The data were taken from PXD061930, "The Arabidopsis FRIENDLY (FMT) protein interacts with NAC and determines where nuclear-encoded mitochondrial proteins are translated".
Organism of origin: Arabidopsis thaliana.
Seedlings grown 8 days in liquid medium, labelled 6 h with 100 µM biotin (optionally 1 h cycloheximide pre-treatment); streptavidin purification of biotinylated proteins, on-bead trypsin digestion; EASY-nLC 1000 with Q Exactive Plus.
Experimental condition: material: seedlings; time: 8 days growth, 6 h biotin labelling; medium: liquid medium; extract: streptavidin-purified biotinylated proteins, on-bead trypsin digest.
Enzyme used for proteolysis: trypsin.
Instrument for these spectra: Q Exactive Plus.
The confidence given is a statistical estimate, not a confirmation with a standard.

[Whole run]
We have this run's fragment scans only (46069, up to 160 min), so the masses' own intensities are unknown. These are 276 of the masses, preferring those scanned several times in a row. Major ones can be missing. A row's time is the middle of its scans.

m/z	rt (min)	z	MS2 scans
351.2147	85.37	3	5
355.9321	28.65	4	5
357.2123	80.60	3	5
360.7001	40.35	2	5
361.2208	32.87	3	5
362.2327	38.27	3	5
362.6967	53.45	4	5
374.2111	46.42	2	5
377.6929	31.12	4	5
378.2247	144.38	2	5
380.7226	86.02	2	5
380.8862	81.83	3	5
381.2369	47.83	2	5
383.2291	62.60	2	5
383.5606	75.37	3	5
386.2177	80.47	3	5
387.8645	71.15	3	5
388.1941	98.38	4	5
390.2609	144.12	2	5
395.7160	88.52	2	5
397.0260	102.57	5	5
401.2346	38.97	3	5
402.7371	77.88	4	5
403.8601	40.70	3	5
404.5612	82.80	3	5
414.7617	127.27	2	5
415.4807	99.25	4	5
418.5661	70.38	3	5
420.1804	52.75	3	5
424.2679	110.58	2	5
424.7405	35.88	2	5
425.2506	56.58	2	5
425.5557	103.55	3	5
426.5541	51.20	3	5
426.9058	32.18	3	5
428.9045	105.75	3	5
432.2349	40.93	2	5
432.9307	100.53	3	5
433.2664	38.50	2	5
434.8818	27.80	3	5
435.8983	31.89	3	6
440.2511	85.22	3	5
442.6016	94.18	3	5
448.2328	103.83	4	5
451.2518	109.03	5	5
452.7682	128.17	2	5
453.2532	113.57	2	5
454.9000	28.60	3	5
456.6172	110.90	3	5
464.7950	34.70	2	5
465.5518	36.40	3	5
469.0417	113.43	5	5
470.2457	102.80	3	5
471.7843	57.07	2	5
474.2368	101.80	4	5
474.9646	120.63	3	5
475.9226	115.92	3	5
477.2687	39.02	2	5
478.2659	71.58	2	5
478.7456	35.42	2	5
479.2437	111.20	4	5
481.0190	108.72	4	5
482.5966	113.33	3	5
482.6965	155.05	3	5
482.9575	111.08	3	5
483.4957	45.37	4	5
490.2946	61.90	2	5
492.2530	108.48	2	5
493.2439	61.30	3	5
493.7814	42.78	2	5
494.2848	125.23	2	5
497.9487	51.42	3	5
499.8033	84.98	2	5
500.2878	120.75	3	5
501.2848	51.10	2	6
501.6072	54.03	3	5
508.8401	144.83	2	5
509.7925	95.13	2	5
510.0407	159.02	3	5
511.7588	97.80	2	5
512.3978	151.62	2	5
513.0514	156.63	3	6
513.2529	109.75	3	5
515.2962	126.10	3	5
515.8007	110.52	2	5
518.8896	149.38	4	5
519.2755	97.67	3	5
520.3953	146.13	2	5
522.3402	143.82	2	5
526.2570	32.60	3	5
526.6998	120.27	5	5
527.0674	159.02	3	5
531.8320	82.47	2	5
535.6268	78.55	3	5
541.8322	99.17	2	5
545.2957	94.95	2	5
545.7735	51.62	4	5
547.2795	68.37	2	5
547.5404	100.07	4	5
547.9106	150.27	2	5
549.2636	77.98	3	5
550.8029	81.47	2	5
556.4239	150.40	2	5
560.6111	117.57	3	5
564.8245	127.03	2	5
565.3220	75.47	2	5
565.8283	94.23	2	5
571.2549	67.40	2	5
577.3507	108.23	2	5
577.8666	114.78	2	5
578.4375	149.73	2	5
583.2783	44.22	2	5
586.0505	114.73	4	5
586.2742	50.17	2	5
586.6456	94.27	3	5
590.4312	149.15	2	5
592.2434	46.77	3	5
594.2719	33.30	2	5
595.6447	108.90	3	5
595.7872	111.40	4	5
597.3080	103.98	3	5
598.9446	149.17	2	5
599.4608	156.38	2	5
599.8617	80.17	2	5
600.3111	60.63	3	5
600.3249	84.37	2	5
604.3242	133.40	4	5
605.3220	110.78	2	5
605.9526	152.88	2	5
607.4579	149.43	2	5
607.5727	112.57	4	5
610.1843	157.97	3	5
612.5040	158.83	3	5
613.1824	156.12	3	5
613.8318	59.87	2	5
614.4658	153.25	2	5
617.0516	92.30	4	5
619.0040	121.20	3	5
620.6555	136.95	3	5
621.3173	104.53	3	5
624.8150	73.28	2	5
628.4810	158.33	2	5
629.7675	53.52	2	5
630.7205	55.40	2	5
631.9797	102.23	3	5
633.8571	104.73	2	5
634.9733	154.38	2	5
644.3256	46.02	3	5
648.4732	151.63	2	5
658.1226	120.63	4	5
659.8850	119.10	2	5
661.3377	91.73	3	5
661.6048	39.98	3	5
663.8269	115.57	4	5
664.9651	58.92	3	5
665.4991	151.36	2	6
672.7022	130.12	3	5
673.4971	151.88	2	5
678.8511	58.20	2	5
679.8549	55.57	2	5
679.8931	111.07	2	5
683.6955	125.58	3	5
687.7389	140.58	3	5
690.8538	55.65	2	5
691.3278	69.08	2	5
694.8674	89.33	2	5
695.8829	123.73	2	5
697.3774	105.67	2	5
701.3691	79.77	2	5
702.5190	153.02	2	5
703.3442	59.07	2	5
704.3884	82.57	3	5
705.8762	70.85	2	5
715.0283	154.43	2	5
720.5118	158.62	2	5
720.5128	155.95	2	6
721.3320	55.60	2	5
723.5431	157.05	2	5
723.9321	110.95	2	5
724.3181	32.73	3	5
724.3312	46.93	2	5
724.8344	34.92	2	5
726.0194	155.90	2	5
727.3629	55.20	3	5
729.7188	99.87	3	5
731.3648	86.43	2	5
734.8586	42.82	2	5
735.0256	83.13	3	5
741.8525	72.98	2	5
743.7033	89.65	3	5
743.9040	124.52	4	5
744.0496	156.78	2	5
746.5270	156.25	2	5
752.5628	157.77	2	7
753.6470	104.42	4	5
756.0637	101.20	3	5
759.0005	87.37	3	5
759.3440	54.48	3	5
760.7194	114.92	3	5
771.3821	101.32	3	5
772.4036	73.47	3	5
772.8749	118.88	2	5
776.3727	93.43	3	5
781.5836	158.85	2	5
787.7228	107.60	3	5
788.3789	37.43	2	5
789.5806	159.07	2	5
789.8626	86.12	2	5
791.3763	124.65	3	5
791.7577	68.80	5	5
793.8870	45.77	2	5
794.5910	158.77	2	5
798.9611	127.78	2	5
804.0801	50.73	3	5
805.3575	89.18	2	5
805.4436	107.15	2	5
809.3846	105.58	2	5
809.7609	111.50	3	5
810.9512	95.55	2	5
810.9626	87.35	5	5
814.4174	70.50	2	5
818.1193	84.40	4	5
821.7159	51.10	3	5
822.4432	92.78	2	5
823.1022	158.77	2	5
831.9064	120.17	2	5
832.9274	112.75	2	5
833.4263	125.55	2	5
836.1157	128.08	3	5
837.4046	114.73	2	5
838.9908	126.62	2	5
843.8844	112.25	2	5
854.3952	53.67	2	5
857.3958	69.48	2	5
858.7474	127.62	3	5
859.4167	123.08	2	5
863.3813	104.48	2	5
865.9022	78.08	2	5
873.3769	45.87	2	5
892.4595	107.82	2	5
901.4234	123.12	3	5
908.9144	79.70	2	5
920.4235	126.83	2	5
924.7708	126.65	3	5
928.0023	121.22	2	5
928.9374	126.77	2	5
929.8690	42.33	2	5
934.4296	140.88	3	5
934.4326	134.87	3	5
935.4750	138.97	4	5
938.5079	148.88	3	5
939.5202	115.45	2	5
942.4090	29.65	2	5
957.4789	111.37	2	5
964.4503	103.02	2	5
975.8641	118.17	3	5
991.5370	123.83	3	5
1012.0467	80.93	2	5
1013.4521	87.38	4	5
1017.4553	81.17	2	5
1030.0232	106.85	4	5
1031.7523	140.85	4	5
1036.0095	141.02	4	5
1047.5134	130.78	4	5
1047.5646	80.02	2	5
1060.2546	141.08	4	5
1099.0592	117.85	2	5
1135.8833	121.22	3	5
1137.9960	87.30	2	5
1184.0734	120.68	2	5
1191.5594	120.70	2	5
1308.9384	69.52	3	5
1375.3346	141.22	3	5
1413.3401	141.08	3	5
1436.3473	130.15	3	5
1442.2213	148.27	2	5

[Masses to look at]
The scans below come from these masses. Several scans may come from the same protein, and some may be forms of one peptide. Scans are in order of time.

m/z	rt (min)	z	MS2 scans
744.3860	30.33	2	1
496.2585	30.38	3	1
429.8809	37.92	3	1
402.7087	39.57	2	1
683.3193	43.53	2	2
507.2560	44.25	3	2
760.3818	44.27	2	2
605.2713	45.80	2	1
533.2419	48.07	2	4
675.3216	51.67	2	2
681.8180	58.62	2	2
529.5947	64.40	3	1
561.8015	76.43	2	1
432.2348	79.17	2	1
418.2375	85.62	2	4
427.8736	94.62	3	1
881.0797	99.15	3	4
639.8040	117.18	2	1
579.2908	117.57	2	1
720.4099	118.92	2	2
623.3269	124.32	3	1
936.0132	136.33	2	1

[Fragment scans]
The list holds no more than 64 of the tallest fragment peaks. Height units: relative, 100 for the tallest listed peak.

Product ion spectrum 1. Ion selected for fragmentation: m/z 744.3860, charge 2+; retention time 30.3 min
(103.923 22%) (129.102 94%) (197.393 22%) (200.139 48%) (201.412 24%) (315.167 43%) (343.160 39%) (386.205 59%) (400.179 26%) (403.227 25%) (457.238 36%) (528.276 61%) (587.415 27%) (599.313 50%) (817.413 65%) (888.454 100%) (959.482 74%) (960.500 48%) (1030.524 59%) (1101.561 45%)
Annotation:
888.454 → y10
129.102 → y1-H2O
959.482 → y11
817.413 → y9
528.276 → b6
1030.524 → y12
386.205 → b4
599.313 → b7
200.139 → b2
1101.561 → y13
315.167 → b3
457.238 → b5
403.227 → y4
Ranking:
- AKDAAAAAGASAQQAGK with an M+1 precursor [0.99]
From: Stress-induced protein KIN2 (KIN2, P31169)

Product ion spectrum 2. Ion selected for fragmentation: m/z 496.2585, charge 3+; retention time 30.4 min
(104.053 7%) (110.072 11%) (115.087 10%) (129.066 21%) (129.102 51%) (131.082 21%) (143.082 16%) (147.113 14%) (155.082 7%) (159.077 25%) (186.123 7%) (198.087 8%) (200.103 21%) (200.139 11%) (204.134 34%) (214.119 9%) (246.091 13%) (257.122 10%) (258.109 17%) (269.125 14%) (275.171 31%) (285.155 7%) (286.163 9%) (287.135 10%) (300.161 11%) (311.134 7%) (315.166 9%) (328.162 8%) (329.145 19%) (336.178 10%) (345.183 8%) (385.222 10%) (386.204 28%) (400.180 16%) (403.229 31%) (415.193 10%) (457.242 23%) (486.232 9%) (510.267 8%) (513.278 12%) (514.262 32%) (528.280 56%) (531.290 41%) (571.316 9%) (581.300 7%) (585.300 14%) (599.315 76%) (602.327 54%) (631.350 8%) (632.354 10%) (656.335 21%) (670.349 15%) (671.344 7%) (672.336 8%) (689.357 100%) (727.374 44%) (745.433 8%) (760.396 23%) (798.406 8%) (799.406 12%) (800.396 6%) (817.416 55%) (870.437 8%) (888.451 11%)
Annotation:
689.357 → y7
599.315 → b7
528.280 → b6
817.416 → y9
602.327 → y6
129.102 → y1-H2O
727.374 → b9
531.290 → y5
204.134 → y2
514.262 → y5-NH3
275.171 → y3
403.229 → y4
386.204 → b4
159.077 → int AS
760.396 → y8
457.242 → b5
200.103 → int AQ
131.082 → int AS-CO
129.066 → int AG
329.145 → int DAAA
258.109 → int DAA
143.082 → int AA
670.349 → b8
147.113 → y1
585.300 → y6-NH3
269.125 → int SAQ-H2O
799.406 → y9-H2O
200.139 → b2
300.161 → b7++
888.451 → y10
385.222 → y4-H2O
257.122 → int QQ
115.087 → int AA-CO
336.178 → y7-H2O++
287.135 → int SAQ
415.193 → int SAQQ
214.119 → int AAA
315.166 → b3
571.316 → a7
510.267 → b6-H2O
870.437 → y10-H2O
345.183 → y7++
798.406 → b10
328.162 → int AQQ
672.336 → y7-NH3
671.344 → y7-H2O
581.300 → b7-H2O
285.155 → int AAAA
186.123 → y2-H2O
800.396 → y9-NH3
Ranking:
- AKDAAAAAGASAQQAGK [0.99]
From: Stress-induced protein KIN2 (KIN2, P31169)

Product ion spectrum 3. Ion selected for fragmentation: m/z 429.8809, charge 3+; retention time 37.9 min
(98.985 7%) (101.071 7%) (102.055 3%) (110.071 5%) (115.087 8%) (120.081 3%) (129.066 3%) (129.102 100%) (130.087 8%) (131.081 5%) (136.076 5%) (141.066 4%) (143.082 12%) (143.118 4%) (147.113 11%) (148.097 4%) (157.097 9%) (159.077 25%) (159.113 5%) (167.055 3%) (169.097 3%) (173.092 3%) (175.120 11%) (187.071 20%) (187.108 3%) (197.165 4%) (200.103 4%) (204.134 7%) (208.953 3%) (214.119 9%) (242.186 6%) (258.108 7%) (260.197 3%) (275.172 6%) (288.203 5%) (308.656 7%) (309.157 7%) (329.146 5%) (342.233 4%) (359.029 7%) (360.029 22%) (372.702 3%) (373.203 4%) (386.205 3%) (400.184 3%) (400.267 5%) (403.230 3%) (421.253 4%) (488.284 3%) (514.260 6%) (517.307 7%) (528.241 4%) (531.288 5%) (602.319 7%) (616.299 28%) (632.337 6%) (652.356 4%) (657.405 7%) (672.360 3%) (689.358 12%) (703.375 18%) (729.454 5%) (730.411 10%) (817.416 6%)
Relative to scan 2, this peptide measures about 199.13 Da lighter. The peaks in common include that scan's y1, y2, y3, y4, y5, y7 and y9. Shifted by that mass: scan 2's b4 to 187.071 (b2 here), b5 to 258.108 (b3 here), b6 to 329.146 (b4 here), b7 to 400.184 (b5 here), b9 to 528.241 (b7 here).
Annotation:
129.102 → y1-H2O
159.077 → a2
187.071 → b2
689.358 → y7
147.113 → y1
214.119 → int AAA
130.087 → y1-NH3
101.071 → Q immonium
258.108 → b3
204.134 → y2
514.260 → y5-NH3
817.416 → y9
275.172 → y3
531.288 → y5
329.146 → b4
200.103 → int AAG
528.241 → b7
386.205 → y4-NH3
403.230 → y4
400.184 → b5
187.108 → y2-NH3
Ranking:
- DAAAAAGASAQQAGK [0.99]
From: Stress-induced protein KIN2 (KIN2, P31169)

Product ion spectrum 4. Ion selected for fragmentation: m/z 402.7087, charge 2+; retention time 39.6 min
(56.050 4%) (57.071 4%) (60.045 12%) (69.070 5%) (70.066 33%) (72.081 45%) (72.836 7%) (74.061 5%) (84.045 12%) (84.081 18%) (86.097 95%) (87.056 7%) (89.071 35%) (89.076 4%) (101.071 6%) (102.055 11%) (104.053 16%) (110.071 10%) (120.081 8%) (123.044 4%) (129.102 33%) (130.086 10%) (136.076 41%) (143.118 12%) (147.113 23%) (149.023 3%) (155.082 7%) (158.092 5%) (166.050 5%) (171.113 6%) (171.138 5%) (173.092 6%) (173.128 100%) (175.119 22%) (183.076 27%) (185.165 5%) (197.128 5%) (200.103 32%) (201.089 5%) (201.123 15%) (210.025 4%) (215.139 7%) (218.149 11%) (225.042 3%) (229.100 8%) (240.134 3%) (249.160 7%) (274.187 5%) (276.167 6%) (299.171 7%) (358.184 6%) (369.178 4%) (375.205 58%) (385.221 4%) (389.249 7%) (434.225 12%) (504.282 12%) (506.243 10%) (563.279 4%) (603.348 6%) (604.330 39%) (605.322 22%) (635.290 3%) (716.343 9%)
Annotation:
375.205 → y3
72.081 → V immonium
129.102 → y1-H2O
70.066 → P immonium
200.103 → b2
183.076 → b2-NH3
147.113 → y1
84.081 → K-NH3 immonium
104.053 → M immonium
84.045 → Q-NH3 immonium
506.243 → y4
130.086 → y1-NH3
716.343 → y6-NH3
299.171 → b3
101.071 → Q immonium
Ranking:
- AQVMPMK [0.98]
From: ABC transporter F family member 1 (ABCF1, Q9FJH6)

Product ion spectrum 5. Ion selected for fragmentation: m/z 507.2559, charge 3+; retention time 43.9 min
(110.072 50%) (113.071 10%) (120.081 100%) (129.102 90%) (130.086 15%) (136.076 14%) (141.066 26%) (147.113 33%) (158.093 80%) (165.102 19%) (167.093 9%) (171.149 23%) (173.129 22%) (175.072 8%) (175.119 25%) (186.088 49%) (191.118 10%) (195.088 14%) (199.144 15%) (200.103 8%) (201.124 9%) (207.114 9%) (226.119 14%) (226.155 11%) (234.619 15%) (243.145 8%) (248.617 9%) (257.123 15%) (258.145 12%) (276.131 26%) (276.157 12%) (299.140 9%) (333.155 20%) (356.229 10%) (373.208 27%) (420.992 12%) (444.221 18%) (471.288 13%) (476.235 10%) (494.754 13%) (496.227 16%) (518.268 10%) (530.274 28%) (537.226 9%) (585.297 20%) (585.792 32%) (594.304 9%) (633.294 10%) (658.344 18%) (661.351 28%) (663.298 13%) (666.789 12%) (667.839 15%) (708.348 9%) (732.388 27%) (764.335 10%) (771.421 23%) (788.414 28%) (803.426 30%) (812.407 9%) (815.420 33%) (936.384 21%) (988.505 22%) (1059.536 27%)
Annotation:
120.081 → F immonium
129.102 → y1-H2O
158.093 → a2
186.088 → b2
147.113 → y1
585.792 → y12-NH3++
803.426 → y8
530.274 → y11++
661.351 → y6
1059.536 → y11
732.388 → y7
988.505 → y10
333.155 → b3
585.297 → y12-H2O++
257.123 → int QAG
667.839 → y13++
130.086 → y1-NH3
494.754 → y10++
258.145 → y2-H2O
276.157 → y2
476.235 → y4
594.304 → y12++
200.103 → int QA
Ranking:
- NAFQAGQAAGKAEEK [0.99]
From: Stress-induced protein KIN2 (KIN2, P31169)
Probable co-eluting peptide: SRDHTVSATHGDMDQNTR, 4+, precursor 507.73. Ions: y1 175.119, b4 496.227, y4 518.268, y5 633.294, y6 764.335, y8 936.384

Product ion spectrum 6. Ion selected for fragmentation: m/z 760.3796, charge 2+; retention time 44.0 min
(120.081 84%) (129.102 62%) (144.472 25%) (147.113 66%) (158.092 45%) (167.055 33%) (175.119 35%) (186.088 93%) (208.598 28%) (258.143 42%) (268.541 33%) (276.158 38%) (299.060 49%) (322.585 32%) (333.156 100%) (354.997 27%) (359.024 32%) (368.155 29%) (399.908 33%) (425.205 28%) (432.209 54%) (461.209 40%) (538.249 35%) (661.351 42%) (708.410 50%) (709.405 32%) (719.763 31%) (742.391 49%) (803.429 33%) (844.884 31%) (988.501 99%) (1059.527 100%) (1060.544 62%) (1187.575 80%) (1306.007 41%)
The same neutral mass as scan 5, in a different charge state and at about the same time. Shared peaks include that scan's b2, b3, y1, y2, y6, y8, y10 and y11.
Annotation:
1059.527 → y11
333.156 → b3
988.501 → y10
186.088 → b2
120.081 → F immonium
147.113 → y1
129.102 → y1-H2O
158.092 → a2
258.143 → y2-H2O
661.351 → y6
461.209 → b4
276.158 → y2
803.429 → y8
Ranking:
- NAFQAGQAAGKAEEK [0.99]
From: Stress-induced protein KIN2 (KIN2, P31169)

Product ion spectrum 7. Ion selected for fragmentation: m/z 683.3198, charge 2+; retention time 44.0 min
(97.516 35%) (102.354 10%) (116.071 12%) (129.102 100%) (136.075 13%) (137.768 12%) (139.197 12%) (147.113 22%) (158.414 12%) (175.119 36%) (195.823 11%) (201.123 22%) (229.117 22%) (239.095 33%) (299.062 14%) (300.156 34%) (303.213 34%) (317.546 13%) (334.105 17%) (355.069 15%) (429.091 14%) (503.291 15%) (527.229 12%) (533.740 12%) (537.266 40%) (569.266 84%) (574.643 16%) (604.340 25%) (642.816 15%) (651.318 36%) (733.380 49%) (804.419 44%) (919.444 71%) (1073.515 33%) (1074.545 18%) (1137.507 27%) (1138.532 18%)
Annotation:
569.266 → y10++
919.444 → y8
733.380 → y6
804.419 → y7
537.266 → y10-CH4SO++
651.318 → prec-CH4SO++
175.119 → y1
300.156 → b3
303.213 → y2
1073.515 → y10-CH4SO
1137.507 → y10
604.340 → y5
229.117 → b2
201.123 → a2
334.105 → int DAM(ox)
503.291 → y4
533.740 → y9++
Ranking:
- LDAM(ox)DAETAEKR [0.99]
From: ABC transporter F family member 1 (ABCF1, Q9FJH6)

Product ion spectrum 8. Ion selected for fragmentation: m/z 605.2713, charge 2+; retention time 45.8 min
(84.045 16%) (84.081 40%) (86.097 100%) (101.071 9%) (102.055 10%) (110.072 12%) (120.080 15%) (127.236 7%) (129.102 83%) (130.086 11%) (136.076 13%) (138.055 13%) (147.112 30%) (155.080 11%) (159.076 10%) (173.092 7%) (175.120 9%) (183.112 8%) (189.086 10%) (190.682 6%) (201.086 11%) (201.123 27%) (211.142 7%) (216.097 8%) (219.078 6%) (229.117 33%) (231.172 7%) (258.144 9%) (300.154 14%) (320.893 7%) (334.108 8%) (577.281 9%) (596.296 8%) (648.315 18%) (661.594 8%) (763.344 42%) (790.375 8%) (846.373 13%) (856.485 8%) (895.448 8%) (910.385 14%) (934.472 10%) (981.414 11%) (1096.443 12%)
Against scan 7, the neutral mass is about 156.10 Da lighter. The peaks in common include scan 7's b2 and b3. Moved by the same mass: that scan's y2 to 147.112 (y1 here), y6 to 577.281 (y5 here), y7 to 648.315 (y6 here), y8 to 763.344 (y7 here), y10 to 981.414 (y9 here).
Annotation:
86.097 → L/I immonium
129.102 → y1-H2O
763.344 → y7
84.081 → K-NH3 immonium
229.117 → b2
147.112 → y1
201.123 → a2
648.315 → y6
84.045 → E-H2O immonium
300.154 → b3
910.385 → y8
1096.443 → y10
130.086 → y1-NH3
201.086 → int AE
981.414 → y9
155.080 → int TA-H2O
102.055 → E immonium
577.281 → y5
258.144 → y2-H2O
334.108 → int DAM(ox)
173.092 → int TA
219.078 → int AM(ox)
Ranking:
- LDAM(ox)DAETAEK [0.99]
From: ABC transporter F family member 1 (ABCF1, Q9FJH6)

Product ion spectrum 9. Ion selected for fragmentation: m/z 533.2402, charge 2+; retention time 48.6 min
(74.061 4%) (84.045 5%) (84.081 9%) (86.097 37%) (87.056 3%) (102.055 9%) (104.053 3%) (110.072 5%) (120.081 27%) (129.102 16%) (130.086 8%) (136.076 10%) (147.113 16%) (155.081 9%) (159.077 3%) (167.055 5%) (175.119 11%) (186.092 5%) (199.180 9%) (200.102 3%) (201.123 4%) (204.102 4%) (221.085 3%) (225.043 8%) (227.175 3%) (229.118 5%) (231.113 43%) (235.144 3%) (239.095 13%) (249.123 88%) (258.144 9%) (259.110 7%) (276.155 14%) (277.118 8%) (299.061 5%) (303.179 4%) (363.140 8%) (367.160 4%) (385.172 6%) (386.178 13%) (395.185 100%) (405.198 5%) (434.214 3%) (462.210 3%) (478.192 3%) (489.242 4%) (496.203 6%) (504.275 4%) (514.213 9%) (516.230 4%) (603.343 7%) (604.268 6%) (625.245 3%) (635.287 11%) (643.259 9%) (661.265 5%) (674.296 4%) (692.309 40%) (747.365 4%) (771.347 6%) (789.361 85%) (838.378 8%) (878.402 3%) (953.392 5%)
Annotation:
395.185 → y7++
249.123 → a2
789.361 → y7
692.309 → y6
120.081 → F immonium
147.113 → y1
129.102 → y1-H2O
276.155 → y2
386.178 → y7-H2O++
635.287 → y5
84.081 → K-NH3 immonium
258.144 → y2-H2O
102.055 → a1
643.259 → int PGTEEE
155.081 → int PG
514.213 → int PGTEE
277.118 → b2
130.086 → y1-NH3
259.110 → b2-H2O
385.172 → int PGTE
771.347 → y7-H2O
84.045 → E-H2O immonium
405.198 → y3
674.296 → y6-H2O
516.230 → y4-H2O
74.061 → T immonium
159.077 → int GT
Ranking:
- EFPGTEEEK [0.99]
From: ABC transporter F family member 1 (ABCF1, Q9FJH6)

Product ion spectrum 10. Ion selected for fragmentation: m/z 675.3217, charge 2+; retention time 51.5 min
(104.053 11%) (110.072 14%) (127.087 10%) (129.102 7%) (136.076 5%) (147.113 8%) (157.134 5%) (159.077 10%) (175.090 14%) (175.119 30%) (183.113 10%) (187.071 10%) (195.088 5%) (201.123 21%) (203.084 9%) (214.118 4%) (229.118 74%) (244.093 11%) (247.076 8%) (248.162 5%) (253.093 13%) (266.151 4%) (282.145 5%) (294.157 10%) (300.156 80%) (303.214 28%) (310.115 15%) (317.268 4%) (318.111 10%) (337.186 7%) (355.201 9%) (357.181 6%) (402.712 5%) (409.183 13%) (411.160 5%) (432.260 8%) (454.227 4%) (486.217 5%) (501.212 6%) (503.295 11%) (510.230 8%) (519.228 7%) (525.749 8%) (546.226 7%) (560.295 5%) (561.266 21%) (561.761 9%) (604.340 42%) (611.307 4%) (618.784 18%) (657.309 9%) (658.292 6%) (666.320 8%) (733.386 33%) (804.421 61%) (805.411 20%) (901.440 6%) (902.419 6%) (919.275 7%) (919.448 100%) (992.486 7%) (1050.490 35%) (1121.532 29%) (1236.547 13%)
Relative to scan 7, the neutral mass is about 16.00 Da lighter. Shared peaks include that scan's b3, y1, y2, y4, y5, y6, y7 and y8. Shifted by that mass, divided by the ion's charge: that scan's y9++ to 525.749, y10 to 1121.532, y10++ to 561.266.
Annotation:
919.448 → y8
300.156 → b3
229.118 → b2
804.421 → y7
604.340 → y5
1050.490 → y9
733.386 → y6
175.119 → y1
1121.532 → y10
303.214 → y2
201.123 → a2
561.266 → y10++
618.784 → y11++
175.090 → int AM-CO
1236.547 → y11
104.053 → M immonium
503.295 → y4
318.111 → int DAM
187.071 → int DA
159.077 → int DA-CO
203.084 → int AM
432.260 → y3
525.749 → y9++
247.076 → int MD
666.320 → prec-H2O++
546.226 → b5
902.419 → y8-NH3
901.440 → y8-H2O
402.712 → y7++
282.145 → b3-H2O
Ranking:
- LDAMDAETAEKR [0.99]
From: ABC transporter F family member 1 (ABCF1, Q9FJH6)

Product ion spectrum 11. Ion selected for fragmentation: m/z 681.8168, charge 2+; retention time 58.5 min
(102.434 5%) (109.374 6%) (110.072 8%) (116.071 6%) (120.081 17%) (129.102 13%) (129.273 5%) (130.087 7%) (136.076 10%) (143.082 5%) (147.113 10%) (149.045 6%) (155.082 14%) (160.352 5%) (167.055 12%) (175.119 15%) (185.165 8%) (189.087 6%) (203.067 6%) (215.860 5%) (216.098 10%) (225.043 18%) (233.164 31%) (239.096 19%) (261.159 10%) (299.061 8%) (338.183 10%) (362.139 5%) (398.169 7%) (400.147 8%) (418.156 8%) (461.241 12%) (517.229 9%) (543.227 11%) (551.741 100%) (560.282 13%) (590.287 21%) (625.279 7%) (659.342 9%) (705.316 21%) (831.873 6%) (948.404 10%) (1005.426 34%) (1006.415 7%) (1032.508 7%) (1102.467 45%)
Annotation:
551.741 → y10++
1102.467 → y10
1005.426 → y9
233.164 → a2
705.316 → y6
590.287 → y5
120.081 → F immonium
175.119 → y1
155.082 → int PG
461.241 → y4
543.227 → y10-NH3++
261.159 → b2
948.404 → y8
216.098 → int NT
398.169 → int PGNE
625.279 → y11++
Ranking:
- IFPGNEDEANTR [0.99]
From: G-type lectin S-receptor-like serine/threonine-protein kinase At1g11300 (At1g11300, Q9SXB4) (or a close relative)

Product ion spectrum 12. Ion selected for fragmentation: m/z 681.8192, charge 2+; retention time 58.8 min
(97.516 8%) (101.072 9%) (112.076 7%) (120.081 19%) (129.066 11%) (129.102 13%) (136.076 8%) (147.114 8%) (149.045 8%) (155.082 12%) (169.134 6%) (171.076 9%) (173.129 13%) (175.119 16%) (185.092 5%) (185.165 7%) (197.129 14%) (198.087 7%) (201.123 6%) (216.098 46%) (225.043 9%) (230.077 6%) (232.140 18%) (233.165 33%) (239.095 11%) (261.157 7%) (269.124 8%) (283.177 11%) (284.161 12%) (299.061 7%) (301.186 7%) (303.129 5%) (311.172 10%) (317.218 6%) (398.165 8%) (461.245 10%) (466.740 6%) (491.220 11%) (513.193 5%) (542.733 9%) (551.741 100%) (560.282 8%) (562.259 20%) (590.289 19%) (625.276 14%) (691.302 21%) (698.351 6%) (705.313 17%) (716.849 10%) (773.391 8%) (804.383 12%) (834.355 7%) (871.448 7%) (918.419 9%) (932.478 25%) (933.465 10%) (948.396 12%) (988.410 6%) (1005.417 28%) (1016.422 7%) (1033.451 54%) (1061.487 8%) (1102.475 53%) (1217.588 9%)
Same precursor as scan 11 and at about the same time. The peaks in common include scan 11's y4, y5, y6, y8, y9, y10, y10++ and y11++.
Annotation:
551.741 → y10++
1102.475 → y10
233.165 → a2
1005.417 → y9
590.289 → y5
120.081 → F immonium
705.313 → y6
175.119 → y1
625.276 → y11++
948.396 → y8
461.245 → y4
542.733 → y10-H2O++
269.124 → int PGN
398.165 → int PGNE
834.355 → y7
261.157 → b2
988.410 → y9-NH3
513.193 → int PGNED
Ranking:
- IFPGNEDEANTR [0.99]
From: G-type lectin S-receptor-like serine/threonine-protein kinase At1g11300 (At1g11300, Q9SXB4) (or a close relative)
Probable co-eluting peptide: GASINNLEAGSDGR, 2+, precursor 680.83. Ions: b2 129.066, b3 216.098, y2 232.140, y5 491.220, y6 562.259, y7 691.302, y8 804.383, y9 918.419

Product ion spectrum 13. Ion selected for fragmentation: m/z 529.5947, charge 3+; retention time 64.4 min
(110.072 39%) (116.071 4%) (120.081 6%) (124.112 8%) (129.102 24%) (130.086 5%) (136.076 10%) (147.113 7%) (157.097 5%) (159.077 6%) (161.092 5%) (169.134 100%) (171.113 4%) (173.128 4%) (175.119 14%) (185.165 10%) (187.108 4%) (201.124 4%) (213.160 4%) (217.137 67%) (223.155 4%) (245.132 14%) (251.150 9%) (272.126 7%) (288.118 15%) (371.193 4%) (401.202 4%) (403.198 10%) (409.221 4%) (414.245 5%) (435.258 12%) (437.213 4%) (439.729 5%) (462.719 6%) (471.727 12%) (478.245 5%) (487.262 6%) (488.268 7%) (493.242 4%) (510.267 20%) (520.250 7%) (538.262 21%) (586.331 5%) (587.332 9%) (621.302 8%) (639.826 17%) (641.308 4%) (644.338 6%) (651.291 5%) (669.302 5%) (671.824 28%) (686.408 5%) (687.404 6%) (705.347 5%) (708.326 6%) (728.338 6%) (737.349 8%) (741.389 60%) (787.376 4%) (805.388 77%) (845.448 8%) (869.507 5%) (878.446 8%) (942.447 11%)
Annotation:
805.388 → y7
217.137 → a2
741.389 → y7-CH4SO
110.072 → H immonium
671.824 → y12++
639.826 → y12-CH4SO++
288.118 → int TGE
245.132 → b2
175.119 → y1
471.727 → y8++
942.447 → y8
403.198 → b4
878.446 → y8-CH4SO
737.349 → y13++
621.302 → y11++
644.338 → y6-CH4SO
462.719 → y8-H2O++
728.338 → y13-H2O++
439.729 → y8-CH4SO++
414.245 → y4-CH4SO
478.245 → y4
705.347 → y13-CH4SO++
437.213 → int GELH
401.202 → int TGEL
787.376 → y7-H2O
Ranking:
- LMTGELHPTEGM(ox)VR [0.99]
From: ABC transporter F family member 1 (ABCF1, Q9FJH6)

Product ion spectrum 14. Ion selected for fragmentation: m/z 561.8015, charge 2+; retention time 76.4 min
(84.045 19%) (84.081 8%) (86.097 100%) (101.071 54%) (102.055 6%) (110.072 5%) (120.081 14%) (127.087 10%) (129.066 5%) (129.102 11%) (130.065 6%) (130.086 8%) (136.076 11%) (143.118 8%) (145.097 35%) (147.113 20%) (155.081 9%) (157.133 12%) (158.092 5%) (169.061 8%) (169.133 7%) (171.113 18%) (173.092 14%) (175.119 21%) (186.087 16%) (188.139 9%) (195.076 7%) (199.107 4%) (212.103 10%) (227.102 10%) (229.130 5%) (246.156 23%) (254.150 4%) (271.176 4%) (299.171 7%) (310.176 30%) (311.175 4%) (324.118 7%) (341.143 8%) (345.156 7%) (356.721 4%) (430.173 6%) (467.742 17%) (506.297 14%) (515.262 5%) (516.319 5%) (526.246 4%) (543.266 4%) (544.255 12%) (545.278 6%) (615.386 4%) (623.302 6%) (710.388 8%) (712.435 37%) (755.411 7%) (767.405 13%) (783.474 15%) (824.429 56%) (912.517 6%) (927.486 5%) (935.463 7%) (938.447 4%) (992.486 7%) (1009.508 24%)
Annotation:
86.097 → L/I immonium
824.429 → y8
101.071 → Q immonium
310.176 → y2
1009.508 → y10
147.113 → y1
84.045 → Q-NH3 immonium
171.113 → b2
186.087 → int GQ
120.081 → F immonium
506.297 → y4
767.405 → y7
129.102 → y1-H2O
136.076 → Y immonium
127.087 → int GP-CO
155.081 → int GP
84.081 → K-NH3 immonium
710.388 → y6
143.118 → a2
130.086 → y1-NH3
992.486 → y10-NH3
935.463 → y9-NH3
299.171 → b3
158.092 → int GQ-CO
254.150 → int GPV
271.176 → a3
Ranking:
- LGQGGFGPVYK [0.99]
From: G-type lectin S-receptor-like serine/threonine-protein kinase At1g11300 (At1g11300, Q9SXB4) (or a close relative)

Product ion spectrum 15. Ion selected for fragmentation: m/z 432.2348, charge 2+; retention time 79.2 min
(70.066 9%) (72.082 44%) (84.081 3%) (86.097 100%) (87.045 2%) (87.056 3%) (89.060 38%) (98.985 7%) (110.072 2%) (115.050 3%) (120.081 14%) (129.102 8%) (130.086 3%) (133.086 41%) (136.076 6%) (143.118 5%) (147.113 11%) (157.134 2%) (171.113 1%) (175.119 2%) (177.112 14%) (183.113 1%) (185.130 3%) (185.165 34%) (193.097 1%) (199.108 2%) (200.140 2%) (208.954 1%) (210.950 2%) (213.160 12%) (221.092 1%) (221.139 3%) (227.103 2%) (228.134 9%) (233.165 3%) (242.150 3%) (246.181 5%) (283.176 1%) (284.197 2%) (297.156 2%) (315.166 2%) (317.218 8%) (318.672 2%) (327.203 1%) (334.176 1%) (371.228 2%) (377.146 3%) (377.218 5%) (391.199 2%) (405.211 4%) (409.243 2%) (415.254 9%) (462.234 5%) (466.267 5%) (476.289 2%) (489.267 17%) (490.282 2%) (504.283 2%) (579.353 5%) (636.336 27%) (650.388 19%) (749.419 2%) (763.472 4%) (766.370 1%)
Annotation:
86.097 → L/I immonium
636.336 → y6
489.267 → y5
120.081 → F immonium
147.113 → y1
228.134 → b3
129.102 → y1-H2O
317.218 → y3
84.081 → K-NH3 immonium
130.086 → y1-NH3
87.056 → a2
377.146 → int FGDG
115.050 → b2
200.140 → a3
749.419 → y7
318.672 → y6++
Ranking:
- GGLFGDGIK [0.95]
From: Probable phospholipid hydroperoxide glutathione peroxidase 6, mitochondrial (GPX6, O48646)

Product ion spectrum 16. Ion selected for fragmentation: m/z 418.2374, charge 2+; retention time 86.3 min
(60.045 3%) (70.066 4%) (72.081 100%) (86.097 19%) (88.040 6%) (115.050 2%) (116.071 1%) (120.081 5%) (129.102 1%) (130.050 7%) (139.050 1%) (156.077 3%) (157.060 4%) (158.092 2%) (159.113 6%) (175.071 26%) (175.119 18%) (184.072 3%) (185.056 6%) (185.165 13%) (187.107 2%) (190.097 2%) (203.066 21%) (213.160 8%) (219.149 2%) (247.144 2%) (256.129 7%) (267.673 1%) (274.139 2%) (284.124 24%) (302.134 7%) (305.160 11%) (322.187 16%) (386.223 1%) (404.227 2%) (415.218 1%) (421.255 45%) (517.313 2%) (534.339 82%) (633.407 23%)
Annotation:
72.081 → V immonium
534.339 → y4
421.255 → y3
175.071 → a2
284.124 → b3-H2O
633.407 → y5
203.066 → b2
86.097 → L/I immonium
175.119 → y1
322.187 → y2
185.165 → int VL-CO
305.160 → y2-NH3
213.160 → int VL
302.134 → b3
159.113 → int SV-CO
88.040 → a1
185.056 → b2-H2O
120.081 → F immonium
60.045 → S immonium
187.107 → int SV
158.092 → y1-NH3
404.227 → y3-NH3
219.149 → int VF-CO
517.313 → y4-NH3
274.139 → a3
247.144 → int VF
267.673 → y4++
415.218 → b4
Ranking:
- DSVLVFR [0.99]
From: ABC transporter F family member 1 (ABCF1, Q9FJH6)

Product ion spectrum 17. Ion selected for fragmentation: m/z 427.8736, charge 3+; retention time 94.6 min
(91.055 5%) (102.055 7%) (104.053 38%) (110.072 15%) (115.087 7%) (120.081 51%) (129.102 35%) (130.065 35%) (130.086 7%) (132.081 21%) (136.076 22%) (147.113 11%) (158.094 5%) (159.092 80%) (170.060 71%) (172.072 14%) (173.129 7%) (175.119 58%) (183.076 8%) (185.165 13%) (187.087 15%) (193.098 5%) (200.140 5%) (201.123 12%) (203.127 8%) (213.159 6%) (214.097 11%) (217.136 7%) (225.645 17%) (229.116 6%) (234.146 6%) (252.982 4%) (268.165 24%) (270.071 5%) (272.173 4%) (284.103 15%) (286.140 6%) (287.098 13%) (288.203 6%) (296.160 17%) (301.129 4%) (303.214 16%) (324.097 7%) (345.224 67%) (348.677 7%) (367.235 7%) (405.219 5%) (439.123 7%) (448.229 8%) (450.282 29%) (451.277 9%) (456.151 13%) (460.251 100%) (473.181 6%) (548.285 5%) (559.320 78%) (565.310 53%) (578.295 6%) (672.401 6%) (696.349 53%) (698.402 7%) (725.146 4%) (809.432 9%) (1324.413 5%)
Annotation:
159.092 → W immonium
175.119 → y1
696.349 → y5
565.310 → y4
120.081 → F immonium
104.053 → M immonium
450.282 → y3
225.645 → y3++
303.214 → y2
284.103 → b2-NH3
456.151 → b4-NH3
287.098 → int NGD
809.432 → y6
348.677 → y5++
286.140 → int GDI
473.181 → b4
158.094 → y1-NH3
548.285 → y4-NH3
405.219 → y6++
301.129 → b2
Ranking:
- WNGDIMDFKR [0.99]
From: ABC transporter F family member 1 (ABCF1, Q9FJH6)

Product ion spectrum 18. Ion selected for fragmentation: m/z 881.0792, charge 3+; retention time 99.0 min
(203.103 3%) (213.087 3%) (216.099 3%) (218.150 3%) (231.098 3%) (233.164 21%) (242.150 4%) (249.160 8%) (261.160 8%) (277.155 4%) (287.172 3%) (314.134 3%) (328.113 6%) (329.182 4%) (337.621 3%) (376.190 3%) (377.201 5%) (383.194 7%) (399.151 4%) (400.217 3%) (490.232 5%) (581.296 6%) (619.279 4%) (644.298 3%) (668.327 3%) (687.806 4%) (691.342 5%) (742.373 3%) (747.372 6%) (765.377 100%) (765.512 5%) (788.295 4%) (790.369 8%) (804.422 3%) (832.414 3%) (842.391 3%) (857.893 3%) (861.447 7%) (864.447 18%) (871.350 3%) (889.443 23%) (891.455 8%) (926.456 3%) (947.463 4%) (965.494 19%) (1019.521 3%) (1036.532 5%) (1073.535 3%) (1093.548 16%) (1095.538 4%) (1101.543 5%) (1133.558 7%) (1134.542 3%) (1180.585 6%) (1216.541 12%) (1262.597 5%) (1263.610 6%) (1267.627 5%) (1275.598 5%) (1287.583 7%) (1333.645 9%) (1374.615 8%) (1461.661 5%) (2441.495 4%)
Annotation: nothing assigned
Ranking: no reliable match

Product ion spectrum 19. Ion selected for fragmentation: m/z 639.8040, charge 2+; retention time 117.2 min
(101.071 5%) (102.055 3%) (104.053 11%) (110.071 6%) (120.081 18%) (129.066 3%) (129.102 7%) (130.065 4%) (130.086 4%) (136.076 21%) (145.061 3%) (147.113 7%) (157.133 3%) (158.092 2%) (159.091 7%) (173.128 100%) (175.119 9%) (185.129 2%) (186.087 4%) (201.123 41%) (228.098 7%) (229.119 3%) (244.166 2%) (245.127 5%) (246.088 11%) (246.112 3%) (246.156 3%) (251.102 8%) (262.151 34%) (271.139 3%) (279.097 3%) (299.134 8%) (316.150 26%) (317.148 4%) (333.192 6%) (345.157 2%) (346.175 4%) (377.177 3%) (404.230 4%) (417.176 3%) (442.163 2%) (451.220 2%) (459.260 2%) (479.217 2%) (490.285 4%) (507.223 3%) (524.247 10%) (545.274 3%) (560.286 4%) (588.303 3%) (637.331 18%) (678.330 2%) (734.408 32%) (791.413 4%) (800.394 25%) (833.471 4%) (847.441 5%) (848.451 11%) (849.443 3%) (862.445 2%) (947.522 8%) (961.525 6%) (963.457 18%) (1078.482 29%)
Annotation:
173.128 → a2
201.123 → b2
262.151 → y2
1078.482 → y8
316.150 → b3
800.394 → y6
136.076 → Y immonium
637.331 → y5
963.457 → y7
120.081 → F immonium
524.247 → y4
175.119 → y1
251.102 → int DY-CO
245.127 → y2-NH3
377.177 → y3
229.119 → int LD
279.097 → int DY
507.223 → y4-NH3
479.217 → b4
451.220 → a4
442.163 → int DYY
158.092 → y1-NH3
Ranking:
- SLDYYLFDSR [0.99]
From: G-type lectin S-receptor-like serine/threonine-protein kinase At1g11300 (At1g11300, Q9SXB4)
Probable co-eluting peptide: SLMNVPFTLEK, 2+, precursor 639.84. Ions: y1 147.113, y4 490.285, b5 545.274, y6 734.408, y7 833.471, y8 947.522

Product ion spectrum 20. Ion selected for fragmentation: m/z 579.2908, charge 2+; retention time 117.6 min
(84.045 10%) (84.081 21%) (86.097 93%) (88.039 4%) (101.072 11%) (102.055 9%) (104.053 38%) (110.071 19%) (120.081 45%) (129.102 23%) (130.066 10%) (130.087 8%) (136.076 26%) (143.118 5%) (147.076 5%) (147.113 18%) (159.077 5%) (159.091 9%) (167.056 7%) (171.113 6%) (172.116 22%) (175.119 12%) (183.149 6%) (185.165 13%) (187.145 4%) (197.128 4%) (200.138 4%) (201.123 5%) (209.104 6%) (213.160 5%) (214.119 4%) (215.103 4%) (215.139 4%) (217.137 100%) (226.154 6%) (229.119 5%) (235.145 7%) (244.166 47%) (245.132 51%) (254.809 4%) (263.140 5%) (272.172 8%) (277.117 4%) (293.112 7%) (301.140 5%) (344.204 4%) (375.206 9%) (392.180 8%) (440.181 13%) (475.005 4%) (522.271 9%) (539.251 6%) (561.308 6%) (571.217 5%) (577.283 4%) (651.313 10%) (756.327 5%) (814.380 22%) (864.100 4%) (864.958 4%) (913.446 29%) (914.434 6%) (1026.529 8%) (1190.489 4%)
Annotation:
217.137 → a2
86.097 → L/I immonium
245.132 → b2
244.166 → y2
120.081 → F immonium
104.053 → M immonium
913.446 → y7
136.076 → Y immonium
129.102 → y1-H2O
814.380 → y6
84.081 → K-NH3 immonium
147.113 → y1
440.181 → int YEF
185.165 → int LV-CO
84.045 → E-H2O immonium
651.313 → y5
522.271 → y4
375.206 → y3
102.055 → E immonium
392.180 → int VYE
130.087 → y1-NH3
1026.529 → y8
293.112 → int YE
235.145 → int VY-CO
226.154 → y2-H2O
539.251 → int VYEF
263.140 → int VY
213.160 → int LV
277.117 → int EF
344.204 → b3
Ranking:
- MLVYEFMPK [0.99]
From: G-type lectin S-receptor-like serine/threonine-protein kinase At1g11300 (At1g11300, Q9SXB4) (or a close relative)

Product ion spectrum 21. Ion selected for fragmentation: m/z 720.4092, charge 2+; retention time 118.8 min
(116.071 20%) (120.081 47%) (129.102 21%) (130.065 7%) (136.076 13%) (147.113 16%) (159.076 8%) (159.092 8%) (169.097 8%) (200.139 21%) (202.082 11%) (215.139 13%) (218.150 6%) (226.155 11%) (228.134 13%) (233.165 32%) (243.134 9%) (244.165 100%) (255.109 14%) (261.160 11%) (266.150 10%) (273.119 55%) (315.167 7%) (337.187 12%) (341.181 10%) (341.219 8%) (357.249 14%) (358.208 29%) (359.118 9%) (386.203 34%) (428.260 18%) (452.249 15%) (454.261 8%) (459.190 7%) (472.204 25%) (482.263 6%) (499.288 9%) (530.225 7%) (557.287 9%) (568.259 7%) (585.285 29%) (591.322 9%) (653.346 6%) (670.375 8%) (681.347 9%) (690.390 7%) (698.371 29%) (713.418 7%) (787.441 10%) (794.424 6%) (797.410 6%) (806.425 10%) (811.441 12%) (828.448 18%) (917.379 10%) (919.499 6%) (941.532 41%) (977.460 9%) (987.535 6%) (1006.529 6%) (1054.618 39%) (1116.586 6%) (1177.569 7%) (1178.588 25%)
Annotation:
244.165 → y2
273.119 → b3
941.532 → y8
1054.618 → y9
386.203 → b4
358.208 → a4
472.204 → int LDEN
129.102 → y1-H2O
828.448 → y7
147.113 → y1
255.109 → b3-H2O
357.249 → y3
226.155 → y2-H2O
499.288 → b5
359.118 → int DEN
159.076 → b2
341.219 → int NIL
315.167 → int SNI
713.418 → y6
482.263 → b5-NH3
Ranking:
- ASNILLDENLIPK [0.99]
From: G-type lectin S-receptor-like serine/threonine-protein kinase At1g11300 (At1g11300, Q9SXB4) (or a close relative)

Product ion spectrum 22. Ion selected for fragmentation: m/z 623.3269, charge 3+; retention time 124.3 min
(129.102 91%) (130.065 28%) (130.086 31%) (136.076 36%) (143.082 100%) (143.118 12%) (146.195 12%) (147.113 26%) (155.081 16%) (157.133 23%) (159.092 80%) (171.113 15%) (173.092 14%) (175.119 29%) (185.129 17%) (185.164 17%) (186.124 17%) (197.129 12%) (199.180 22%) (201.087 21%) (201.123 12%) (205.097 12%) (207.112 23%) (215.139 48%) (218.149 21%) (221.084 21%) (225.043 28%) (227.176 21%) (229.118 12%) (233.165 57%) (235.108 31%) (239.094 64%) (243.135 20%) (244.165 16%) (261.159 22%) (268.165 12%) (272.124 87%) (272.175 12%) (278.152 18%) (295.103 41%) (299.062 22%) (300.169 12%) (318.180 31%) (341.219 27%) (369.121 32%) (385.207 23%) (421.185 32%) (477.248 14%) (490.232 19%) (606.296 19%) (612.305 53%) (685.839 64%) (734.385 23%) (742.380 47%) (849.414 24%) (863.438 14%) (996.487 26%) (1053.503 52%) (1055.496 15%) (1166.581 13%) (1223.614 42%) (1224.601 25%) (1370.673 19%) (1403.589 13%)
Annotation:
143.082 → b2
129.102 → y1-H2O
272.124 → b3
685.839 → y12++
612.305 → y11++
1053.503 → y9
742.380 → y13++
1223.614 → y11
318.180 → int LFG
130.086 → y1-NH3
147.113 → y1
996.487 → y8
849.414 → y7
734.385 → y6
385.207 → b4
218.149 → y2
490.232 → y8-NH3++
606.296 → y5
1370.673 → y12
863.438 → y15++
477.248 → y4
1166.581 → y10
201.123 → y2-NH3
Ranking:
- AAEILFGLGFDKEMQAK [0.99]
From: ABC transporter F family member 1 (ABCF1, Q9FJH6)

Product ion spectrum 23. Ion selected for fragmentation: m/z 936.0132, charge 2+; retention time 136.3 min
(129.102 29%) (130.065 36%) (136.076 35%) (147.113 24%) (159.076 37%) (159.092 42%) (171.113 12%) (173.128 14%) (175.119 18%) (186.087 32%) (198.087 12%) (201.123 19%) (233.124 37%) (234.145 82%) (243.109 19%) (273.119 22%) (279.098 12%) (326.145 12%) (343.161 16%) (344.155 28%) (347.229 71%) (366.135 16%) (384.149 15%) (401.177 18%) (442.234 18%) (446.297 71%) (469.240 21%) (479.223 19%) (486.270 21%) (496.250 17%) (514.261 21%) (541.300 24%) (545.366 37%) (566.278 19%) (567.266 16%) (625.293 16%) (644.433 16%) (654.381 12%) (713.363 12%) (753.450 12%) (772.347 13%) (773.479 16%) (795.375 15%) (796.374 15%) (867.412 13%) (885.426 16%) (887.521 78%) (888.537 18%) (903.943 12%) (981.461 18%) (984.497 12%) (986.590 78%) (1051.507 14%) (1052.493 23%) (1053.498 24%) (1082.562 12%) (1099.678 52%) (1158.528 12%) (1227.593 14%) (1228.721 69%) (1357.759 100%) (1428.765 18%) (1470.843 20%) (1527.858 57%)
Annotation:
1357.759 → y12
234.145 → y2
887.521 → y8
986.590 → y9
446.297 → y4
347.229 → y3
1228.721 → y11
1527.858 → y14
1099.678 → y10
159.076 → b2
545.366 → y5
186.087 → int GQ
129.102 → y1-H2O
344.155 → b4
147.113 → y1
273.119 → int SGQ
486.270 → a6
514.261 → b6
1470.843 → y13
201.123 → int IS
243.109 → int GQG
401.177 → b5
496.250 → b6-H2O
625.293 → b7-H2O
885.426 → b9
644.433 → y6
773.479 → y7
343.161 → int VNE
384.149 → b5-NH3
1227.593 → b12
173.128 → int IS-CO
867.412 → b9-H2O
772.347 → b8
171.113 → int GL
326.145 → b4-H2O
198.087 → b3-H2O
984.497 → b10
Ranking:
- ASGQGLEELVNEVVVISK [0.99]
From: G-type lectin S-receptor-like serine/threonine-protein kinase At1g11300 (At1g11300, Q9SXB4)

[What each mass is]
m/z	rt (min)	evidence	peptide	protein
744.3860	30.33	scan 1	AKDAAAAAGASAQQAGK with an M+1 precursor	KIN2
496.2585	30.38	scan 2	AKDAAAAAGASAQQAGK	KIN2
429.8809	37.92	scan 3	DAAAAAGASAQQAGK	KIN2
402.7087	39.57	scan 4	AQVMPMK	ABCF1
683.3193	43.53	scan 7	LDAM(ox)DAETAEKR	ABCF1
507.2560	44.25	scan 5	NAFQAGQAAGKAEEK	KIN2
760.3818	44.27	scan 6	NAFQAGQAAGKAEEK	KIN2
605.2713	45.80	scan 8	LDAM(ox)DAETAEK	ABCF1
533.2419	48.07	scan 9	EFPGTEEEK	ABCF1
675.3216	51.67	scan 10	LDAMDAETAEKR	ABCF1
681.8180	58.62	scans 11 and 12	IFPGNEDEANTR	At1g11300 (or a close relative)
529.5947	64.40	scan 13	LMTGELHPTEGM(ox)VR	ABCF1
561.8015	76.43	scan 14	LGQGGFGPVYK	At1g11300 (or a close relative)
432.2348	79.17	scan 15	GGLFGDGIK	GPX6
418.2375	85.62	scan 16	DSVLVFR	ABCF1
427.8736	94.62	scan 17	WNGDIMDFKR	ABCF1
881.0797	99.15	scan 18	no label	-
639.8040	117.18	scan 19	SLDYYLFDSR	At1g11300
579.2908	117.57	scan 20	MLVYEFMPK	At1g11300 (or a close relative)
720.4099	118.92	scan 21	ASNILLDENLIPK	At1g11300 (or a close relative)
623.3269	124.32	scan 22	AAEILFGLGFDKEMQAK	ABCF1
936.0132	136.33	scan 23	ASGQGLEELVNEVVVISK	At1g11300

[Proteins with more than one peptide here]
- Scans 1, 2, 3, 5 and 6: 3 peptides of Stress-induced protein KIN2 (KIN2, P31169). These scans cover residues 7-21 and 29-45 of its 66 residues.
- Scans 4, 7, 8, 9, 10, 13, 16, 17 and 22: 8 peptides of ABC transporter F family member 1 (ABCF1, Q9FJH6). These scans cover residues 180-208, 362-368, 425-438, 469-477, 491-497 and 576-585 of its 595 residues.
- Scans 11, 12, 14, 19, 20, 21 and 23: 6 peptides of G-type lectin S-receptor-like serine/threonine-protein kinase At1g11300 (At1g11300, Q9SXB4). These scans cover residues 515-525, 542-559, 579-587, 589-598, 637-649 and 658-669 of its 820 residues. 4 of the peptides could also come from a close relative.